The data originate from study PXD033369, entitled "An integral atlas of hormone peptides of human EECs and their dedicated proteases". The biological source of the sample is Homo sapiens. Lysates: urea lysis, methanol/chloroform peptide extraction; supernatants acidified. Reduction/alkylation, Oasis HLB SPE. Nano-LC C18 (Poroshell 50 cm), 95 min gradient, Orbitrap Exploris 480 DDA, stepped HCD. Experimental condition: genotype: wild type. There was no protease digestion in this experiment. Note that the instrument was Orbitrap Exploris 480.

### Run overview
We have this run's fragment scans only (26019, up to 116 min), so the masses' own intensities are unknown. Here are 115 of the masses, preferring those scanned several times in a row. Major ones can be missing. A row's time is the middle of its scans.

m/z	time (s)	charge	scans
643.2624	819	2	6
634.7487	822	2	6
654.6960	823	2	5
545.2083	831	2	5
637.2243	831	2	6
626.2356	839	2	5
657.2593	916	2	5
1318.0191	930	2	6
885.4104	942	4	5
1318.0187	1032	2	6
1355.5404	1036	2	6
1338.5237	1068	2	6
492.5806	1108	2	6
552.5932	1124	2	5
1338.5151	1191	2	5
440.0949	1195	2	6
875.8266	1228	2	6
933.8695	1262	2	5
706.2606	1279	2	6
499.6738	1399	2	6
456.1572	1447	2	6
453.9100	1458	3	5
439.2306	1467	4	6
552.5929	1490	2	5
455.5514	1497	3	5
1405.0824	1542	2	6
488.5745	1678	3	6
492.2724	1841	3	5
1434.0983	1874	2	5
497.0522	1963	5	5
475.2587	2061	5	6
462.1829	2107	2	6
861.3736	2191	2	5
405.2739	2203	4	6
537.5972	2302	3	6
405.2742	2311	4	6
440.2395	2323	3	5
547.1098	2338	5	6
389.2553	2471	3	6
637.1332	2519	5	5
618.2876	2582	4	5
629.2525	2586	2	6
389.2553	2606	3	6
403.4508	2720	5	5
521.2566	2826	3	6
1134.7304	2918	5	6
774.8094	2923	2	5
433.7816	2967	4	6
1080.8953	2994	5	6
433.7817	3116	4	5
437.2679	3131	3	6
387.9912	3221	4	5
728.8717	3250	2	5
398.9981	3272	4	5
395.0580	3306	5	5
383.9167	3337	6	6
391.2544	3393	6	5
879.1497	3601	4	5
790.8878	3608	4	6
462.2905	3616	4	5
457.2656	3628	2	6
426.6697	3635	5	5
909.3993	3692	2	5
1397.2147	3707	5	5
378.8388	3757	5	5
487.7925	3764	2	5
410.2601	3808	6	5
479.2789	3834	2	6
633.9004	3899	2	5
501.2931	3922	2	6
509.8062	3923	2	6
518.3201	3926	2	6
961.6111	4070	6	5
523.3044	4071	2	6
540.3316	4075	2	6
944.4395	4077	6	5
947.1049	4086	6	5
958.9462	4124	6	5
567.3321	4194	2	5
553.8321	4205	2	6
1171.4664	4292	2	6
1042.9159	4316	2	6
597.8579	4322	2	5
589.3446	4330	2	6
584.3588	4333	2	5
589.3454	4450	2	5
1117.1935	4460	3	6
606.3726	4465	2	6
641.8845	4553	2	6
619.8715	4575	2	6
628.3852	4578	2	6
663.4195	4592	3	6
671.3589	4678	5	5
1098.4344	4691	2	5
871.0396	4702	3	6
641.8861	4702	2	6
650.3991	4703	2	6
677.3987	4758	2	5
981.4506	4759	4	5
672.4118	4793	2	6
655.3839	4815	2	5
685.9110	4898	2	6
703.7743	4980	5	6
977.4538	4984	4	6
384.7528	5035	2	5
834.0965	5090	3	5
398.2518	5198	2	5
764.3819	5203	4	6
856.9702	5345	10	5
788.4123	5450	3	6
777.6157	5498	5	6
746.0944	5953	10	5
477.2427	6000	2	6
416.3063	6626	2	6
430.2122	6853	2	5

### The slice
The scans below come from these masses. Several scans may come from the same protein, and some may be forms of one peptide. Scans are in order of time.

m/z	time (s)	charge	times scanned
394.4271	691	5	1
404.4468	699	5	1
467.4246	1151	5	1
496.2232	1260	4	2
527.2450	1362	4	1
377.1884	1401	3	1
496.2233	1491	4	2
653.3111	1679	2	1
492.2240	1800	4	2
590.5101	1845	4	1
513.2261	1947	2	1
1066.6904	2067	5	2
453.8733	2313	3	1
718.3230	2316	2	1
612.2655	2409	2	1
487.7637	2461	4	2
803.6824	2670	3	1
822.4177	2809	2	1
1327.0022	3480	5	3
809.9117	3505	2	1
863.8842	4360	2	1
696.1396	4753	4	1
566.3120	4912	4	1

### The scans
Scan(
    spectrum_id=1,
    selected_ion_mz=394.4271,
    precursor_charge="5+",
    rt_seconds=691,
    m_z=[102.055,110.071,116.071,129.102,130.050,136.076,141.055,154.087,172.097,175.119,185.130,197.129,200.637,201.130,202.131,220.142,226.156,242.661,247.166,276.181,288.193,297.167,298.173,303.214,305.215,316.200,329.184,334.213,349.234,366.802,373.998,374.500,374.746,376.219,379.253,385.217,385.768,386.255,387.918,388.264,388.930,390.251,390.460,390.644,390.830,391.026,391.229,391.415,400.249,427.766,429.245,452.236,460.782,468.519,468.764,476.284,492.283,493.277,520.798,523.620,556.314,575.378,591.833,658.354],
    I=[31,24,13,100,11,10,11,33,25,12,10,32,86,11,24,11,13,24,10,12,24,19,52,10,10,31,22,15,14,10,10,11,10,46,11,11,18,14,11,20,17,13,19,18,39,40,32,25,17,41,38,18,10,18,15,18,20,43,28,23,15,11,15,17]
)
Sequences that fit:
* PKRKVSSAEGAAKEEPKR: secure
Peak identities: 175.119 = y1+; 303.214 = y2+; 200.637 = y3++; 658.354 = y5+; 429.245 = y7++; 493.277 = y9++; 329.184 = y9+++; 226.156 = b2+; 305.215 = b5++; 427.766 = b8++; 492.283 = b9++; 520.798 = b10++; 556.314 = b11++; 591.833 = b12++; 523.620 = b15+++; 385.217 = y6-NH3++; 247.166 = b4-NH3++; 390.830 = parent-H2O^5; 391.026 = parent-NH3^5; 102.055 = E immonium; 391.229 = parent-NH3^5 M+1

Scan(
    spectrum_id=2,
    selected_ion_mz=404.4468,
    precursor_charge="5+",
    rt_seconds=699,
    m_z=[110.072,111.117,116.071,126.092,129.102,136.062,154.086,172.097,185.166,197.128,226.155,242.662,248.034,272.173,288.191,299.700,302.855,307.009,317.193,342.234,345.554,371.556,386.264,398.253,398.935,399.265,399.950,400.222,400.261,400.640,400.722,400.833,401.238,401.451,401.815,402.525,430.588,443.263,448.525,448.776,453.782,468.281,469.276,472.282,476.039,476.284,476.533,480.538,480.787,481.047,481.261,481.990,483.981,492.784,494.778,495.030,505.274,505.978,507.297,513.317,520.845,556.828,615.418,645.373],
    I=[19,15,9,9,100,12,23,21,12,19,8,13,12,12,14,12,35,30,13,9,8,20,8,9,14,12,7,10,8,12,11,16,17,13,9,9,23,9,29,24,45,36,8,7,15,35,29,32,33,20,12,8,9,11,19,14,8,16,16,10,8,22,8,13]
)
Sequences that fit:
* VQQRKESKKPPAKLQPR: outside chance
Peak identities: 272.173 = y2+; 513.317 = y4+; 453.782 = y8++; 302.855 = y8+++; 345.554 = y9+++; 492.784 = b8++; 556.828 = b9++; 371.556 = b9+++; 645.373 = b11-NH3++

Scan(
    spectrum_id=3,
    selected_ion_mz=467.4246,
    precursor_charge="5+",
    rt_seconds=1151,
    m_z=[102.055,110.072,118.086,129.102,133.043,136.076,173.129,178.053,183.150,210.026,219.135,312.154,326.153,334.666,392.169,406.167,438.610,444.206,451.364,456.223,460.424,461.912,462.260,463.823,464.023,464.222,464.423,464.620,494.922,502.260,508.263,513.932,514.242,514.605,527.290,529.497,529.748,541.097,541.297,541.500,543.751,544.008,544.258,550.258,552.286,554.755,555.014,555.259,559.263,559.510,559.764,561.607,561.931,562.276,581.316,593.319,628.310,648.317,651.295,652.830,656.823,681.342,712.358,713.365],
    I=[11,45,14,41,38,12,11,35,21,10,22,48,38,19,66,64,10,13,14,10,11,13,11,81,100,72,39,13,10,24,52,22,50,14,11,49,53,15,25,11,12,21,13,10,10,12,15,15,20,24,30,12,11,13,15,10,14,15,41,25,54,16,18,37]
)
Sequences that fit:
* ARNGDHC[+57.0215]PLGPGRC[+57.0215]C[+57.0215]RLHTV: probable
Peak identities: 118.086 = y1+; 219.135 = y2+; 628.310 = y10++; 656.823 = y11++; 713.365 = y12++; 508.263 = y13+++; 561.607 = y14+++; 514.242 = b5+; 651.295 = b6+; 326.153 = b6++; 406.167 = b7++; 464.222 = y7-H2O++; 463.823 = parent-H2O^5; 464.023 = parent-NH3^5; 110.072 = H immonium; 133.043 = C(cam) immonium

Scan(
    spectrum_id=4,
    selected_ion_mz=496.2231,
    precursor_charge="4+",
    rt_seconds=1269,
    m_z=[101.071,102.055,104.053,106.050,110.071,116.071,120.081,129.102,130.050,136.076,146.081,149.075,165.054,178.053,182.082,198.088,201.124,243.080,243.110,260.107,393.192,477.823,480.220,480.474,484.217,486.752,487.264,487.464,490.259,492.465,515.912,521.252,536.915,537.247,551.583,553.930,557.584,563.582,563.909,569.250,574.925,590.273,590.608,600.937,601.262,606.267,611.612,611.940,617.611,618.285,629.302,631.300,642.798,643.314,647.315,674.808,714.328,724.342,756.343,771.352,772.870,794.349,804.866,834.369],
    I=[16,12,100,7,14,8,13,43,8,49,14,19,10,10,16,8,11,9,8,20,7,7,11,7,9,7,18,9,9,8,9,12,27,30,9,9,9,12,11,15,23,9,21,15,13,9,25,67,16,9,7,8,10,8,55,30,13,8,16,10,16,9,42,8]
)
Sequences that fit:
* MQNPYSRHSSM[+15.9949]PRPDY: secure
Peak identities: 182.082 = y1+; 647.315 = y5+; 794.349 = y6+; 631.300 = y10++; 674.808 = y11++; 756.343 = y12++; 804.866 = y13++; 536.915 = y13+++; 574.925 = y14+++; 617.611 = y15+++; 260.107 = b2+; 600.937 = b15+++; 629.302 = y5-H2O+; 724.342 = y12-CH4SO++; 772.870 = y13-CH4SO++; 243.080 = b2-NH3+; 834.369 = b14-H2O++; 480.220 = parent-CH4SO++++; 243.110 = int QN; 101.071 = Q immonium; 104.053 = M immonium; 110.071 = H immonium; 136.076 = Y immonium; 480.474 = parent-CH4SO++++ M+1; 537.247 = y13+++ M+1

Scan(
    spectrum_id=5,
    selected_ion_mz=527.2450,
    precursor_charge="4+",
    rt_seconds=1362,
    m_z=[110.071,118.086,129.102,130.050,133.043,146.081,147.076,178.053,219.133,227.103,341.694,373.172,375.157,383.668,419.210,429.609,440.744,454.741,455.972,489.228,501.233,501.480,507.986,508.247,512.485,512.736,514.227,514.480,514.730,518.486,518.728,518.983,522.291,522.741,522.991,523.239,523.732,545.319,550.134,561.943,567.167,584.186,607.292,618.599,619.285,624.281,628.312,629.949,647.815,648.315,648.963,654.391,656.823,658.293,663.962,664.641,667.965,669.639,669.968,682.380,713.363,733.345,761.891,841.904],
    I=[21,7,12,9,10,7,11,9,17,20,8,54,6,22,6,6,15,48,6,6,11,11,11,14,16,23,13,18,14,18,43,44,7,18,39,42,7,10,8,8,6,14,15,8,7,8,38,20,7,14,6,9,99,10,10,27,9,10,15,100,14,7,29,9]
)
Against scan 3, this peptide measures about 227.14 Da lighter. Shared peaks include that scan's y1+, y2+, y10++, y11++ and y12++.
Sequences that fit:
* NGDHC[+57.0215]PLGPGRC[+57.0215]C[+57.0215]RLHTV: secure
Peak identities: 118.086 = y1+; 219.133 = y2+; 628.312 = y10++; 419.210 = y10+++; 656.823 = y11++; 713.363 = y12++; 761.891 = y13++; 841.904 = y14++; 607.292 = y15+++; 664.641 = y17+++; 584.186 = b5+; 629.949 = b16+++; 647.815 = y11-H2O++; 648.315 = y11-NH3++; 567.167 = b5-NH3+; 522.741 = parent-H2O++++; 522.991 = parent-NH3++++; 110.071 = H immonium; 133.043 = C(cam) immonium; 523.239 = parent-NH3++++ M+1

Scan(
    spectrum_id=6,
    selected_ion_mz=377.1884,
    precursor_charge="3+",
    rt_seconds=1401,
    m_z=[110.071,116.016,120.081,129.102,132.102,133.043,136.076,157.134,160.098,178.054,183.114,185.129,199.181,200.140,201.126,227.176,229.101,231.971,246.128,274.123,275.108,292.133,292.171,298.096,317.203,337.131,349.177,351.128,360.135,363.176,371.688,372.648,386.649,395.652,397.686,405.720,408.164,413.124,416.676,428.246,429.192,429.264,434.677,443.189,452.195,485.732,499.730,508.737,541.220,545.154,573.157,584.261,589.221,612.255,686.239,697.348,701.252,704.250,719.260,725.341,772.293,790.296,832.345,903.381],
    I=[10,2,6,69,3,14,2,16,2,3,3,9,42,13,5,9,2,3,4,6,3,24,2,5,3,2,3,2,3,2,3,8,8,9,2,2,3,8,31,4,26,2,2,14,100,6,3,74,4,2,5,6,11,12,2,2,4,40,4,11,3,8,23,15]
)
Sequences that fit:
* LLAKDC[+57.0215]HC[+57.0215]I: secure
Peak identities: 132.102 = y1+; 292.133 = y2+; 429.192 = y3+; 589.221 = y4+; 704.250 = y5+; 832.345 = y6+; 416.676 = y6++; 903.381 = y7+; 452.195 = y7++; 508.737 = y8++; 227.176 = b2+; 499.730 = b8++; 274.123 = y2-H2O+; 686.239 = y5-H2O+; 408.164 = y6-NH3++; 443.189 = y7-H2O++; 199.181 = a2+; 157.134 = int LA-CO; 185.129 = int LA; 200.140 = int AK; 298.096 = int C[+57.0215]H; 413.124 = int DC[+57.0215]H; 541.220 = int KDC[+57.0215]H; 573.157 = int DC[+57.0215]HC[+57.0215]; 110.071 = H immonium; 133.043 = C(cam) immonium

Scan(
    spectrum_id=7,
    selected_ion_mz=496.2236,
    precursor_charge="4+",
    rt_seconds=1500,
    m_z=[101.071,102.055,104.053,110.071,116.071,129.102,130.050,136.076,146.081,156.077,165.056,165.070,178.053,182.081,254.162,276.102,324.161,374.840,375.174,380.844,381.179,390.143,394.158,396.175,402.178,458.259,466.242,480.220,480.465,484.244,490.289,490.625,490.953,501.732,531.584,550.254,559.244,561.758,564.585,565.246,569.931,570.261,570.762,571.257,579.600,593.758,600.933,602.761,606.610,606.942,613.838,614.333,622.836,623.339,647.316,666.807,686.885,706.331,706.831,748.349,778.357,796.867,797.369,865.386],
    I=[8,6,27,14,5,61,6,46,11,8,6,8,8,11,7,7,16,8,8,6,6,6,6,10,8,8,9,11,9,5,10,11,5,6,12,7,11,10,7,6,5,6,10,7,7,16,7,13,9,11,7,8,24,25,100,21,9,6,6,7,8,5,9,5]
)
Same precursor as scan 4, but 4 min later. A modification may sit on another residue here, which would move the fragments between the two sites. Shared peaks include scan 4's b15+++, y1+ and y5+.
Sequences that fit:
* M[+15.9949]QNPYSRHSSMPRPDY: secure
Peak identities: 182.081 = y1+; 394.158 = y3+; 550.254 = y4+; 647.316 = y5+; 324.161 = y5++; 778.357 = y6+; 865.386 = y7+; 666.807 = y11++; 748.349 = y12++; 796.867 = y13++; 531.584 = y13+++; 276.102 = b2+; 390.143 = b3+; 559.244 = b9++; 602.761 = b10++; 402.178 = b10+++; 600.933 = b15+++; 593.758 = b10-H2O++; 480.220 = parent-CH4SO++++; 254.162 = int PR; 466.242 = int PRPD; 101.071 = Q immonium; 104.053 = M immonium; 110.071 = H immonium; 136.076 = Y immonium; 797.369 = y13++ M+1

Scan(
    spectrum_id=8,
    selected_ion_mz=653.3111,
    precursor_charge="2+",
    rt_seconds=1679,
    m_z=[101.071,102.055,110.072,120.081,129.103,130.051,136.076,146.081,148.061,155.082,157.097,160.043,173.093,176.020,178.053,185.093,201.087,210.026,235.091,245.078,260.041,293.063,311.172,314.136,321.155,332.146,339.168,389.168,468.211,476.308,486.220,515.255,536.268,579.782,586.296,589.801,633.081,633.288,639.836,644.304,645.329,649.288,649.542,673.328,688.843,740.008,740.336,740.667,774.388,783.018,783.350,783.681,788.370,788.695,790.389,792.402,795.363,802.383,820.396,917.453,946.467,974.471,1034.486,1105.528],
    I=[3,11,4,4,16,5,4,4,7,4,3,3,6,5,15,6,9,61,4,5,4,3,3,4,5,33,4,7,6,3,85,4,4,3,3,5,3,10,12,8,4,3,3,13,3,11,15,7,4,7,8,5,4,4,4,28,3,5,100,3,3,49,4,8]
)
Sequences that fit:
* AEASRASFPGPSE: secure
Peak identities: 148.061 = y1+; 235.091 = y2+; 332.146 = y3+; 389.168 = y4+; 486.220 = y5+; 633.288 = y6+; 1034.486 = y10+; 1105.528 = y11+; 201.087 = b2+; 515.255 = b5+; 586.296 = b6+; 673.328 = b7+; 820.396 = b8+; 917.453 = b9+; 974.471 = b10+; 536.268 = b11++; 579.782 = b12++; 130.051 = y1-H2O+; 314.136 = y3-H2O+; 468.211 = y5-H2O+; 802.383 = b8-H2O+; 173.093 = a2+; 645.329 = a7+; 792.402 = a8+; 644.304 = parent-H2O++; 155.082 = int PG; 157.097 = int PS-CO; 185.093 = int PS; 339.168 = int PGPS; 102.055 = E immonium; 120.081 = F immonium

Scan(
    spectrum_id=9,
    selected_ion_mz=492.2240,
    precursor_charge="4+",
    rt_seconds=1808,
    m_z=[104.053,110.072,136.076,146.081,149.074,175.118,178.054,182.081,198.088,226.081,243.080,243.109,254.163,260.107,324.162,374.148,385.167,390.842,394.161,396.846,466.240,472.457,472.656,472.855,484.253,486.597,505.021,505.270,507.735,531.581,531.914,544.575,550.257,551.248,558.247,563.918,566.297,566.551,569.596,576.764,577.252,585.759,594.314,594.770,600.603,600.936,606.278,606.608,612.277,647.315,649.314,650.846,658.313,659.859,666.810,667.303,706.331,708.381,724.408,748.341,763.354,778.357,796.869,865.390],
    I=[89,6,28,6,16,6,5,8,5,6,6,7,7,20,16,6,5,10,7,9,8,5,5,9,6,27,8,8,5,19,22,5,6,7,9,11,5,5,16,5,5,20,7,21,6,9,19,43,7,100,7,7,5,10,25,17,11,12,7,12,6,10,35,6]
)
Compared with scan 4, this peptide measures about 16.00 Da lighter. Shared peaks include that scan's b2+, y1+ and y5+. Moved by the same mass, divided by the ion's charge: scan 4's y6+ to 778.357, y11++ to 666.810, y12++ to 748.341, y13++ to 796.869, y13+++ to 531.581.
Sequences that fit:
* MQNPYSRHSSMPRPDY: secure
Peak identities: 182.081 = y1+; 394.161 = y3+; 550.257 = y4+; 647.315 = y5+; 324.162 = y5++; 778.357 = y6+; 865.390 = y7+; 666.810 = y11++; 748.341 = y12++; 796.869 = y13++; 531.581 = y13+++; 569.596 = y14+++; 612.277 = y15+++; 260.107 = b2+; 374.148 = b3+; 507.735 = b8++; 551.248 = b9++; 594.770 = b10++; 396.846 = b10+++; 243.080 = b2-NH3+; 585.759 = b10-H2O++; 243.109 = int QN; 254.163 = int PR; 466.240 = int PRPD; 104.053 = M immonium; 110.072 = H immonium; 136.076 = Y immonium; 531.914 = y13+++ M+1

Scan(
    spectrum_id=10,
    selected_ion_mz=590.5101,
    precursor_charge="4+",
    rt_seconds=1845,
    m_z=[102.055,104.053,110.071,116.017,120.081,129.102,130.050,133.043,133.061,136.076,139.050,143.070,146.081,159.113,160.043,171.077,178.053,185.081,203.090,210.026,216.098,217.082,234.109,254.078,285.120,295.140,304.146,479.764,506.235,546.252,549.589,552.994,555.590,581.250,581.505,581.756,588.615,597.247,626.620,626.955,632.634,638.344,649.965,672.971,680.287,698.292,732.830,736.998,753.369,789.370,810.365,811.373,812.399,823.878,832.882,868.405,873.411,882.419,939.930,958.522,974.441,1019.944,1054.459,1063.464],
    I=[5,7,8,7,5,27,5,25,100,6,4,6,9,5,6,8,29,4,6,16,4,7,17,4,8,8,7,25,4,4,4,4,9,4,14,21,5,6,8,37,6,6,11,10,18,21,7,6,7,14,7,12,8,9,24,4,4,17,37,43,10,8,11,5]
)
Sequences that fit:
* MKDQC[+57.0215]DKC[+57.0215]REILSVDC[+57.0215]STN: probable
Peak identities: 133.061 = y1+; 234.109 = y2+; 732.830 = b11++; 789.370 = b12++; 832.882 = b13++; 555.590 = b13+++; 882.419 = b14++; 588.615 = b14+++; 939.930 = b15++; 626.955 = b15+++; 1019.944 = b16++; 1063.464 = b17++; 216.098 = y2-H2O+; 217.082 = y2-NH3+; 823.878 = b13-H2O++; 873.411 = b14-H2O++; 1054.459 = b17-H2O++; 102.055 = E immonium; 104.053 = M immonium; 133.043 = C(cam) immonium
Another precursor seems to contribute: HADIC[+57.0215]TLPDTEKQIK (3+, m/z 590.30): 597.247 = b5+; 698.292 = b6+; 811.373 = b7+; 958.522 = y8+

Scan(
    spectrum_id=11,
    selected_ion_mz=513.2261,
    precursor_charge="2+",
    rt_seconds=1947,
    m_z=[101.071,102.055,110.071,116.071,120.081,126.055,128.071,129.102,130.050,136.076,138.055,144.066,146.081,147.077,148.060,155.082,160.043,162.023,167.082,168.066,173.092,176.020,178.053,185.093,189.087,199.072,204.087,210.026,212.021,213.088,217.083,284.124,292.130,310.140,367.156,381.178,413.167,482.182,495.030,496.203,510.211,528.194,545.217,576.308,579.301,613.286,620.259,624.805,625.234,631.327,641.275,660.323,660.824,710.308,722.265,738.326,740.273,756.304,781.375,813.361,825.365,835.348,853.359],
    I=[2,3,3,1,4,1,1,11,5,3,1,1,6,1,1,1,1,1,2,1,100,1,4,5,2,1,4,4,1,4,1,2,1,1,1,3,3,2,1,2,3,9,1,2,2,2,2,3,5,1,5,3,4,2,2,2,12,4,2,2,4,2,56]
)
Sequences that fit:
* DPPGEEDLPG: secure
Peak identities: 173.092 = y2+; 813.361 = y8+; 213.088 = b2+; 310.140 = b3+; 367.156 = b4+; 496.203 = b5+; 740.273 = b7+; 853.359 = b8+; 155.082 = y2-H2O+; 641.275 = y6-H2O+; 292.130 = b3-H2O+; 722.265 = b7-H2O+; 835.348 = b8-H2O+; 185.093 = a2+; 825.365 = a8+; 284.124 = int PGE; 381.178 = int PPGE; 413.167 = int PGEE; 528.194 = int PGEED; 102.055 = E immonium

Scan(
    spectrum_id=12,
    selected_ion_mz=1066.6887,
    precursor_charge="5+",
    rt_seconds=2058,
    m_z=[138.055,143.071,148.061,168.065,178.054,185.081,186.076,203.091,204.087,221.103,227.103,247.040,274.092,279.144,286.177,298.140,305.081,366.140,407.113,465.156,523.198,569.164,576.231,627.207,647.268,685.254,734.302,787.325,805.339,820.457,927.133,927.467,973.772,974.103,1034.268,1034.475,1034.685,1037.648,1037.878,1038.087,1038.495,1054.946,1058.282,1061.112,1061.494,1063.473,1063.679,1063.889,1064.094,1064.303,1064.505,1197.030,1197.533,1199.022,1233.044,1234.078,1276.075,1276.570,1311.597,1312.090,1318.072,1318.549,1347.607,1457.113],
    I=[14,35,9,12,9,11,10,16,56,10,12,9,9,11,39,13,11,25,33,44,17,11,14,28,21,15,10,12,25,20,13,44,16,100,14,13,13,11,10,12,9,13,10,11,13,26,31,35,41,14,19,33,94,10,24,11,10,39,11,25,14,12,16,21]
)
Sequences that fit: unassigned

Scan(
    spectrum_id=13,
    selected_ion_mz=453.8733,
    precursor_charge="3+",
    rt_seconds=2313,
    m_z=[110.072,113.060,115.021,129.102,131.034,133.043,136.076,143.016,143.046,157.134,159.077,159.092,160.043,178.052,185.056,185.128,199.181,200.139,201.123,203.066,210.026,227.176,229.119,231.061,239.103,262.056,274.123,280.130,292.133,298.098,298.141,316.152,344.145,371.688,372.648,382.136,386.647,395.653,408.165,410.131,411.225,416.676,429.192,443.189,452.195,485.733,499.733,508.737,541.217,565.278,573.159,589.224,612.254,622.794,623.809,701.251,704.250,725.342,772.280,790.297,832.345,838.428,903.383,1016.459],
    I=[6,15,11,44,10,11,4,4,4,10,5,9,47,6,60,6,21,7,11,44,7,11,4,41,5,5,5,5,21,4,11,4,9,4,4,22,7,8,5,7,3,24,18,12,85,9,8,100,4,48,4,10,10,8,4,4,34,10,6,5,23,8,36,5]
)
Compared with scan 6, the neutral mass is about 230.05 Da heavier. Recurring here: scan 6's y3+, y4+, y5+, y6+, y6++, y7+, y7++ and y8++.
Sequences that fit:
* DDLLAKDC[+57.0215]HC[+57.0215]I: secure
Peak identities: 292.133 = y2+; 429.192 = y3+; 589.224 = y4+; 704.250 = y5+; 832.345 = y6+; 416.676 = y6++; 903.383 = y7+; 452.195 = y7++; 1016.459 = y8+; 508.737 = y8++; 565.278 = y9++; 622.794 = y10++; 231.061 = b2+; 344.145 = b3+; 274.123 = y2-H2O+; 408.165 = y6-NH3++; 443.189 = y7-H2O++; 499.733 = y8-H2O++; 203.066 = a2+; 316.152 = a3+; 157.134 = int LA-CO; 185.128 = int LA; 199.181 = int LL-CO; 200.139 = int AK; 201.123 = int DL-CO; 227.176 = int LL; 229.119 = int DL; 298.098 = int C[+57.0215]H; 541.217 = int KDC[+57.0215]H; 573.159 = int DC[+57.0215]HC[+57.0215]; 110.072 = H immonium; 133.043 = C(cam) immonium

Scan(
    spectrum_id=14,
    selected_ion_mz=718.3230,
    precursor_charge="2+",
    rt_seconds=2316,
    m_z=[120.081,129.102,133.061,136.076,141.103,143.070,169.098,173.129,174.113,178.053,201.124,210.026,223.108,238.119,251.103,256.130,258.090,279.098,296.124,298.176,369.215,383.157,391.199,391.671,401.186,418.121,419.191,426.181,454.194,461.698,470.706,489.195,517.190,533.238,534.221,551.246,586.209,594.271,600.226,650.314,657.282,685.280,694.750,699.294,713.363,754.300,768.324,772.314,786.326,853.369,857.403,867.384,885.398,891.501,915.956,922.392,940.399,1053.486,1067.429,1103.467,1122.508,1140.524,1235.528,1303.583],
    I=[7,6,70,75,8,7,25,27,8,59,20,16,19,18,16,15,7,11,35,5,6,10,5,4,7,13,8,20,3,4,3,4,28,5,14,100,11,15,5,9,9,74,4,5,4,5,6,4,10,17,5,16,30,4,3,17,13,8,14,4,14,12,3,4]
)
Sequences that fit:
* TVPAPC[+57.0215]C[+57.0215]VPASYN: secure
Peak identities: 133.061 = y1+; 296.124 = y2+; 383.157 = y3+; 454.194 = y4+; 551.246 = y5+; 650.314 = y6+; 1067.429 = y9+; 1235.528 = y11+; 201.124 = b2+; 298.176 = b3+; 369.215 = b4+; 786.326 = b7+; 885.398 = b8+; 1053.486 = b10+; 1140.524 = b11+; 1303.583 = b12+; 279.098 = y2-NH3+; 533.238 = y5-H2O+; 534.221 = y5-NH3+; 768.324 = b7-H2O+; 867.384 = b8-H2O+; 1122.508 = b11-H2O+; 173.129 = a2+; 857.403 = a8+; 141.103 = int PA-CO; 169.098 = int PA; 223.108 = int SY-CO; 238.119 = int PAS-H2O; 251.103 = int SY; 256.130 = int PAS; 258.090 = int PC[+57.0215]; 418.121 = int PC[+57.0215]C[+57.0215]; 419.191 = int PASY; 426.181 = int PAPC[+57.0215]; 517.190 = int PC[+57.0215]C[+57.0215]V; 586.209 = int PAPC[+57.0215]C[+57.0215]; 685.280 = int PAPC[+57.0215]C[+57.0215]V; 136.076 = Y immonium

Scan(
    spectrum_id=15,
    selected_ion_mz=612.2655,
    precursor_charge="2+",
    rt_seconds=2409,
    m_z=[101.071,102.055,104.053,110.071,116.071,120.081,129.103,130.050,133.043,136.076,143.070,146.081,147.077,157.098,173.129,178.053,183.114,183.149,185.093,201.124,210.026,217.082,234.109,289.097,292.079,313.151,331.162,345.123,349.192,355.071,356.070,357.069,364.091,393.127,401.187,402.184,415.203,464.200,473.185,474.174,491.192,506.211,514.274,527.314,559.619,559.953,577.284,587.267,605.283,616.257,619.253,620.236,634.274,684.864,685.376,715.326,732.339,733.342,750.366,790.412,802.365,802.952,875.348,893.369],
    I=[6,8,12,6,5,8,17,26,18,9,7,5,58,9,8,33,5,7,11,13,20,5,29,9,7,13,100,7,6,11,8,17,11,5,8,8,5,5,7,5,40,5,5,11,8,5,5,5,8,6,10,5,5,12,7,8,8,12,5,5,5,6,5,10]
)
Sequences that fit:
* VTMC[+57.0215]IGAC[+57.0215]PSQ: secure
Peak identities: 147.077 = y1+; 234.109 = y2+; 331.162 = y3+; 491.192 = y4+; 619.253 = y6+; 732.339 = y7+; 201.124 = b2+; 605.283 = b5+; 733.342 = b7+; 893.369 = b8+; 130.050 = y1-NH3+; 217.082 = y2-NH3+; 313.151 = y3-H2O+; 473.185 = y4-H2O+; 183.114 = b2-H2O+; 587.267 = b5-H2O+; 715.326 = b7-H2O+; 173.129 = a2+; 577.284 = a5+; 157.098 = int PS-CO; 185.093 = int PS; 289.097 = int GAC[+57.0215]; 292.079 = int MC[+57.0215]; 345.123 = int C[+57.0215]PS; 393.127 = int TMC[+57.0215]; 402.184 = int C[+57.0215]IGA; 506.211 = int TMC[+57.0215]I; 101.071 = Q immonium; 104.053 = M immonium; 133.043 = C(cam) immonium

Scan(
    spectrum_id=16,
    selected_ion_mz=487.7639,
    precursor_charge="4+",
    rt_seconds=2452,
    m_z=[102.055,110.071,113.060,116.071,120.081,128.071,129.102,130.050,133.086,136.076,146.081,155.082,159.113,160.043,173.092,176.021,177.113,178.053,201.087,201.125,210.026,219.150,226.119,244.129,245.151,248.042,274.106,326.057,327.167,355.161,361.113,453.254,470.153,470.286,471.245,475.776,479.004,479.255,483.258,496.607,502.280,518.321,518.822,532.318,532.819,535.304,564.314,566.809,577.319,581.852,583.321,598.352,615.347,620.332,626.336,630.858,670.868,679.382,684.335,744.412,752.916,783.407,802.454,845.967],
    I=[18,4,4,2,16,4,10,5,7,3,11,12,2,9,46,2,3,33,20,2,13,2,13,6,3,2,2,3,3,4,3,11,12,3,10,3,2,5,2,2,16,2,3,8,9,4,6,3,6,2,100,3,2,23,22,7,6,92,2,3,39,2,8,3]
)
Sequences that fit:
* AEGSVFPKVRITASRDSQ: probable
Peak identities: 566.809 = y10++; 630.858 = y11++; 679.382 = y12++; 453.254 = y12+++; 752.916 = y13++; 502.280 = y13+++; 802.454 = y14++; 535.304 = y14+++; 845.967 = y15++; 564.314 = y15+++; 583.321 = y16+++; 626.336 = y17+++; 201.087 = b2+; 130.050 = y1-NH3+; 670.868 = y12-NH3++; 173.092 = a2+; 483.258 = parent-H2O++++; 226.119 = int GSV-H2O; 244.129 = int GSV; 274.106 = int EGS; 102.055 = E immonium; 120.081 = F immonium

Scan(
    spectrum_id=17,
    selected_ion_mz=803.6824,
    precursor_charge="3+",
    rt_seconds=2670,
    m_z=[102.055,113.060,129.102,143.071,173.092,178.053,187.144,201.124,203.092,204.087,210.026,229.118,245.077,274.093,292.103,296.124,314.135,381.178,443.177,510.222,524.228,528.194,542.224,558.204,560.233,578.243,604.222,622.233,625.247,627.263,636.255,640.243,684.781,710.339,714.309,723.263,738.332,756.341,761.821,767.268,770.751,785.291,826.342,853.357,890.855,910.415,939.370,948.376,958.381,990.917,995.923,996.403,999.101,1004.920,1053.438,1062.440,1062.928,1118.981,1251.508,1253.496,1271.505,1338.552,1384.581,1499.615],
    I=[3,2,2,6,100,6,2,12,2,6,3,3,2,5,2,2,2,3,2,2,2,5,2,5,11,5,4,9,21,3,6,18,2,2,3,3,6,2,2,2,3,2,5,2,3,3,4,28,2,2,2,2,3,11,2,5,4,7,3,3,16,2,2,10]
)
Sequences that fit:
* DLPSEEDSPREEDPPGEEDLPG: probable
Peak identities: 173.092 = y2+; 910.415 = y9+; 229.118 = b2+; 1384.581 = b12+; 1499.615 = b13+; 1004.920 = b18++; 1062.440 = b19++; 1118.981 = b20++; 995.923 = b18-H2O++; 996.403 = b18-NH3++; 1053.438 = b19-H2O++; 201.124 = a2+; 296.124 = int PSE-H2O; 314.135 = int PSE; 381.178 = int PPGE; 443.177 = int PSEE; 510.222 = int PPGEE; 528.194 = int PGEED; 558.204 = int PSEED; 625.247 = int PPGEED; 102.055 = E immonium

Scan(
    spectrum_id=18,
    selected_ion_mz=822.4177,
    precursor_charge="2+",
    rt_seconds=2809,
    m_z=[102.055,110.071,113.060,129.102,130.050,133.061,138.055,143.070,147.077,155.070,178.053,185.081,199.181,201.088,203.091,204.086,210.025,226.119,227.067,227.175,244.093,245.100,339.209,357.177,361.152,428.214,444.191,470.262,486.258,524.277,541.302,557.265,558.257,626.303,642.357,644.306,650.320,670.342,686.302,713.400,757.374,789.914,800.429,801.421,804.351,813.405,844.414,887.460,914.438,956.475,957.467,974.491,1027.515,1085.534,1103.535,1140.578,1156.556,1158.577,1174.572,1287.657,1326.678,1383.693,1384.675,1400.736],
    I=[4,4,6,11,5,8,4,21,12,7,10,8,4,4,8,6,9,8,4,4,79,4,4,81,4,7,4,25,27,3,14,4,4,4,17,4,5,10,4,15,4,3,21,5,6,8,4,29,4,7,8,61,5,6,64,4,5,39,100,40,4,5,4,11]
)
Sequences that fit:
* DQLLAESSSARPQLE: secure
Peak identities: 486.258 = y4+; 642.357 = y5+; 713.400 = y6+; 800.429 = y7+; 887.460 = y8+; 974.491 = y9+; 1103.535 = y10+; 1174.572 = y11+; 1287.657 = y12+; 1400.736 = y13+; 244.093 = b2+; 357.177 = b3+; 470.262 = b4+; 541.302 = b5+; 670.342 = b6+; 757.374 = b7+; 844.414 = b8+; 1158.577 = b11+; 1383.693 = b13+; 130.050 = y1-H2O+; 956.475 = y9-H2O+; 957.467 = y9-NH3+; 1085.534 = y10-H2O+; 1156.556 = y11-H2O+; 227.067 = b2-NH3+; 524.277 = b5-NH3+; 813.405 = parent-H2O++; 199.181 = int LL-CO; 201.088 = int AE; 226.119 = int PQ; 227.175 = int LL; 102.055 = E immonium

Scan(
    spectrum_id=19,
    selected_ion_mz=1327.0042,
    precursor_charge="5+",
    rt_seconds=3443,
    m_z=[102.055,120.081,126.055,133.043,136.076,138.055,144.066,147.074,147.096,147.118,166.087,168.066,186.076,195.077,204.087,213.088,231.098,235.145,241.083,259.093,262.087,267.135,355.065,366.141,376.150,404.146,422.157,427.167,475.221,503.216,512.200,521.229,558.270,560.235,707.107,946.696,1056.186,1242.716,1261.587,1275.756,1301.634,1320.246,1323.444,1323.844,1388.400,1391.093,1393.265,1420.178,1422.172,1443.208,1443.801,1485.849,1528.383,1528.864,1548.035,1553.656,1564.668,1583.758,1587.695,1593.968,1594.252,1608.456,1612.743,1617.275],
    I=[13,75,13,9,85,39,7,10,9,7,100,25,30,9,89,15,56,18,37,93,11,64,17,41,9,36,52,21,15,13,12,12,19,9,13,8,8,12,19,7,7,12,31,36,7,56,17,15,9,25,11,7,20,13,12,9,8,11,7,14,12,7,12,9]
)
Sequences that fit: unknown

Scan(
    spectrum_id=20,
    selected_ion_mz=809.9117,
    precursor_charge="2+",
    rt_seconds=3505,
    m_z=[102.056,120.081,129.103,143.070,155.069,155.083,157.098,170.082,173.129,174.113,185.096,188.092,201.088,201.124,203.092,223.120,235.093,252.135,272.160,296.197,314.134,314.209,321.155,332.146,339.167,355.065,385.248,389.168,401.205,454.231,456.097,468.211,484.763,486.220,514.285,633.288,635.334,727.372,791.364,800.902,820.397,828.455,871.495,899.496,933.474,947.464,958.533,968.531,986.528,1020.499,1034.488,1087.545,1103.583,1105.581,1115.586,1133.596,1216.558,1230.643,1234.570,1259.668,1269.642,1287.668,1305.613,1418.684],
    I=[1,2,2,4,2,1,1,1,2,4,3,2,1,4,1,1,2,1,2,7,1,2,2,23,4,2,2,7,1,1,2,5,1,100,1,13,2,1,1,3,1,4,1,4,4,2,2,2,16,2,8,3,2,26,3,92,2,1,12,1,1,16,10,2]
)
Relative to scan 8, the neutral mass is about 313.20 Da heavier. The peaks in common include scan 8's y2+, y3+, y4+, y5+, y6+ and y10+. Shifted by that mass: scan 8's b2+ to 514.285 (b5+ here), b5+ to 828.455 (b8+ here), b6+ to 899.496 (b9+ here), b7+ to 986.528 (b10+ here), b8+ to 1133.596 (b11+ here).
Sequences that fit:
* LSLAEASRASFPGPSE: secure
Peak identities: 235.093 = y2+; 332.146 = y3+; 389.168 = y4+; 486.220 = y5+; 633.288 = y6+; 791.364 = y8+; 947.464 = y9+; 1034.488 = y10+; 1234.570 = y12+; 1305.613 = y13+; 1418.684 = y14+; 201.124 = b2+; 314.209 = b3+; 385.248 = b4+; 514.285 = b5+; 828.455 = b8+; 899.496 = b9+; 986.528 = b10+; 1133.596 = b11+; 1230.643 = b12+; 1287.668 = b13+; 314.134 = y3-H2O+; 468.211 = y5-H2O+; 1216.558 = y12-H2O+; 296.197 = b3-H2O+; 484.763 = b10-H2O++; 1115.586 = b11-H2O+; 635.334 = b13-H2O++; 727.372 = b15-H2O++; 173.129 = a2+; 871.495 = a9+; 958.533 = a10+; 1259.668 = a13+; 800.902 = parent-H2O++; 155.083 = int PG; 201.088 = int AE; 252.135 = int PGP; 272.160 = int SLA; 339.167 = int PGPS; 401.205 = int SLAE; 102.056 = E immonium; 120.081 = F immonium

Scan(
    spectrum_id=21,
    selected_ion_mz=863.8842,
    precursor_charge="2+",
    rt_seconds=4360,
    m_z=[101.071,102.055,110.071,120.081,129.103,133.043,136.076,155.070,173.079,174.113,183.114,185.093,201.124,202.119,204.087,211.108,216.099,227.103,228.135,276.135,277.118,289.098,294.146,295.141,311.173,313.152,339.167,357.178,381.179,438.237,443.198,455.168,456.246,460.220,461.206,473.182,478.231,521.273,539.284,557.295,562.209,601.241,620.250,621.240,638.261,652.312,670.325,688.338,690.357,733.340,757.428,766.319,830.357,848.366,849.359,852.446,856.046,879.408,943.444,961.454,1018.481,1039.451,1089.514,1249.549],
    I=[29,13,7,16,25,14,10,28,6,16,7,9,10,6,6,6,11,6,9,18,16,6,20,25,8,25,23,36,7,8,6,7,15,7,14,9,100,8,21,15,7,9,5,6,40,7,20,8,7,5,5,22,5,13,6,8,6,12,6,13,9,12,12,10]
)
Sequences that fit:
* EVQVTMC[+57.0215]IGAC[+57.0215]PSQF: secure
Peak identities: 294.146 = y2+; 381.179 = y3+; 478.231 = y4+; 638.261 = y5+; 766.319 = y7+; 879.408 = y8+; 1039.451 = y9+; 357.178 = b3+; 456.246 = b4+; 557.295 = b5+; 688.338 = b6+; 848.366 = b7+; 961.454 = b8+; 1018.481 = b9+; 1089.514 = b10+; 1249.549 = b11+; 276.135 = y2-H2O+; 277.118 = y2-NH3+; 460.220 = y4-H2O+; 461.206 = y4-NH3+; 620.250 = y5-H2O+; 621.240 = y5-NH3+; 211.108 = b2-H2O+; 339.167 = b3-H2O+; 438.237 = b4-H2O+; 539.284 = b5-H2O+; 670.325 = b6-H2O+; 830.357 = b7-H2O+; 943.444 = b8-H2O+; 102.055 = a1+; 201.124 = a2+; 185.093 = int PS; 216.099 = int SQ; 228.135 = int VQ; 289.098 = int GAC[+57.0215]; 295.141 = int PSQ-H2O; 313.152 = int PSQ; 473.182 = int C[+57.0215]PSQ; 101.071 = Q immonium; 120.081 = F immonium; 133.043 = C(cam) immonium

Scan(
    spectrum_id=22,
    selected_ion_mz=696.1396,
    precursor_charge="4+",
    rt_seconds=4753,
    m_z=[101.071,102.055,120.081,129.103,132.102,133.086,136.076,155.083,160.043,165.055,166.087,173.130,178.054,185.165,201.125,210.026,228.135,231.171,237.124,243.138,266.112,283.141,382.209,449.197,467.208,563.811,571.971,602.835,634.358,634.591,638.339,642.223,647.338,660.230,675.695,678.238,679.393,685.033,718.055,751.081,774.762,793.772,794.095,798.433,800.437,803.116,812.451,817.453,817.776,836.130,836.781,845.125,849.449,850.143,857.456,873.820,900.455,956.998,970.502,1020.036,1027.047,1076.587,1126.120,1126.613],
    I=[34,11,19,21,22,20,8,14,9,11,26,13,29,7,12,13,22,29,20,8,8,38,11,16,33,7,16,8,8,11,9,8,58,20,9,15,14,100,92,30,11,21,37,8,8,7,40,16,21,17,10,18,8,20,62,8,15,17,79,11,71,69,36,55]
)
Sequences that fit:
* LELRMVQSKRDIEDPEIVVQATVL: probable
Peak identities: 132.102 = y1+; 231.171 = y2+; 243.138 = b2+; 857.456 = b14++; 571.971 = b14+++; 970.502 = b16++; 647.338 = b16+++; 1027.047 = b17++; 685.033 = b17+++; 1076.587 = b18++; 718.055 = b18+++; 1126.120 = b19++; 751.081 = b19+++; 793.772 = b20+++; 817.453 = b21+++; 1126.613 = y20-H2O++; 173.130 = int TV-CO; 201.125 = int TV; 228.135 = int VQ; 101.071 = Q immonium; 102.055 = E immonium

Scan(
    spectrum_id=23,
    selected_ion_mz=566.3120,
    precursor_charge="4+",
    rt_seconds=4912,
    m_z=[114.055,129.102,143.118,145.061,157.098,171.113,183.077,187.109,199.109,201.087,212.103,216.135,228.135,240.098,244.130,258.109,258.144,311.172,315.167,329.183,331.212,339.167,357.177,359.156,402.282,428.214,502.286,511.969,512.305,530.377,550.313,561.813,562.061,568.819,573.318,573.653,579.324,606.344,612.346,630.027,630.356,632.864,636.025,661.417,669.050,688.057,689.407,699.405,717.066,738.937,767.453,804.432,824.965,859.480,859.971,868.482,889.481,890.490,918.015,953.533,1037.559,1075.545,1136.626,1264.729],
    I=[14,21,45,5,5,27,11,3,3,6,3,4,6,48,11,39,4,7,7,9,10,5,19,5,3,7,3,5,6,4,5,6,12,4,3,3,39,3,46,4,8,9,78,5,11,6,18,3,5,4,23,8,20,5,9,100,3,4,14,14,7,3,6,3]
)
Sequences that fit:
* [+42.0106]-ASGVAVSDGVIKVFNDMKVRK: secure
Peak identities: 402.282 = y3+; 530.377 = y4+; 661.417 = y5+; 331.212 = y5++; 890.490 = y7+; 1037.559 = y8+; 1136.626 = y9+; 568.819 = y9++; 1264.729 = y10+; 632.864 = y10++; 689.407 = y11++; 738.937 = y12++; 767.453 = y13++; 511.969 = y13+++; 824.965 = y14++; 550.313 = y14+++; 868.482 = y15++; 579.324 = y15+++; 918.015 = y16++; 612.346 = y16+++; 953.533 = y17++; 636.025 = y17+++; 669.050 = y18+++; 688.057 = y19+++; 717.066 = y20+++; 114.055 = b1+; 201.087 = b2+; 258.109 = b3+; 357.177 = b4+; 428.214 = b5+; 129.102 = y1-H2O+; 859.480 = y15-H2O++; 859.971 = y15-NH3++; 183.077 = b2-H2O+; 240.098 = b3-H2O+; 339.167 = b4-H2O+; 329.183 = a4+; 561.813 = parent-H2O++++; 562.061 = parent-NH3++++; 143.118 = int VA-CO; 145.061 = int SG; 157.098 = int GV; 171.113 = int VA; 187.109 = int VS; 228.135 = int GVA; 244.130 = int SGV; 258.144 = int AVS; 315.167 = int SGVA; 359.156 = int VSDG; 512.305 = y13+++ M+1

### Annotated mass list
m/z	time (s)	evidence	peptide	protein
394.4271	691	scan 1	PKRKVSSAEGAAKEEPKR	HMGN1
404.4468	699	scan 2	VQQRKESKKPPAKLQPR (only a guess)	GHRL, if the peptide is right
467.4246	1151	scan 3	ARNGDHC[+57.0215]PLGPGRC[+57.0215]C[+57.0215]RLHTV	GDF15
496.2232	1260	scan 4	MQNPYSRHSSM[+15.9949]PRPDY	MUC13
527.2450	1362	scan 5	NGDHC[+57.0215]PLGPGRC[+57.0215]C[+57.0215]RLHTV	GDF15
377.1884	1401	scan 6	LLAKDC[+57.0215]HC[+57.0215]I	GDF15
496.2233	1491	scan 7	M[+15.9949]QNPYSRHSSMPRPDY	MUC13
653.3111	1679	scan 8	AEASRASFPGPSE	GDF15
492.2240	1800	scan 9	MQNPYSRHSSMPRPDY	MUC13
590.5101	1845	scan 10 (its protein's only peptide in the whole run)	MKDQC[+57.0215]DKC[+57.0215]REILSVDC[+57.0215]STN	CLU (rests on one peptide)
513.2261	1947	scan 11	DPPGEEDLPG	CA9
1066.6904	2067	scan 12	unknown	-
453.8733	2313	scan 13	DDLLAKDC[+57.0215]HC[+57.0215]I	GDF15
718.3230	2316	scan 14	TVPAPC[+57.0215]C[+57.0215]VPASYN	GDF15
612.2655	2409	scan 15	VTMC[+57.0215]IGAC[+57.0215]PSQ	GDF15
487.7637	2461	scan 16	AEGSVFPKVRITASRDSQ	MUC13
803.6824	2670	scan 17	DLPSEEDSPREEDPPGEEDLPG	CA9
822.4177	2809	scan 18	DQLLAESSSARPQLE	GDF15
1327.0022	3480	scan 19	unknown	-
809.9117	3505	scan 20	LSLAEASRASFPGPSE	GDF15
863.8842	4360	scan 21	EVQVTMC[+57.0215]IGAC[+57.0215]PSQF	GDF15
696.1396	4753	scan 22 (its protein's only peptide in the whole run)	LELRMVQSKRDIEDPEIVVQATVL	PDXK (rests on one peptide)
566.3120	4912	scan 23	[+42.0106]-ASGVAVSDGVIKVFNDMKVRK	CFL1

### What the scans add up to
- Scans 3, 5, 6, 8, 13, 14, 15, 18, 20 and 21: 10 peptides of Growth/differentiation factor 15 (GDF15, Q99988). These scans cover residues 30-45, 167-181, 197-216, 234-248, 268-280 and 298-308 of its 308 residues.
- Scans 4, 7, 9 and 16: 2 peptides of Mucin-13 (MUC13, Q9H3R2). These scans cover residues 479-512 of its 512 residues.
- Scans 11 and 17: 2 peptides of Carbonic anhydrase 9 (CA9, Q16790). These scans cover residues 64-85 of its 459 residues.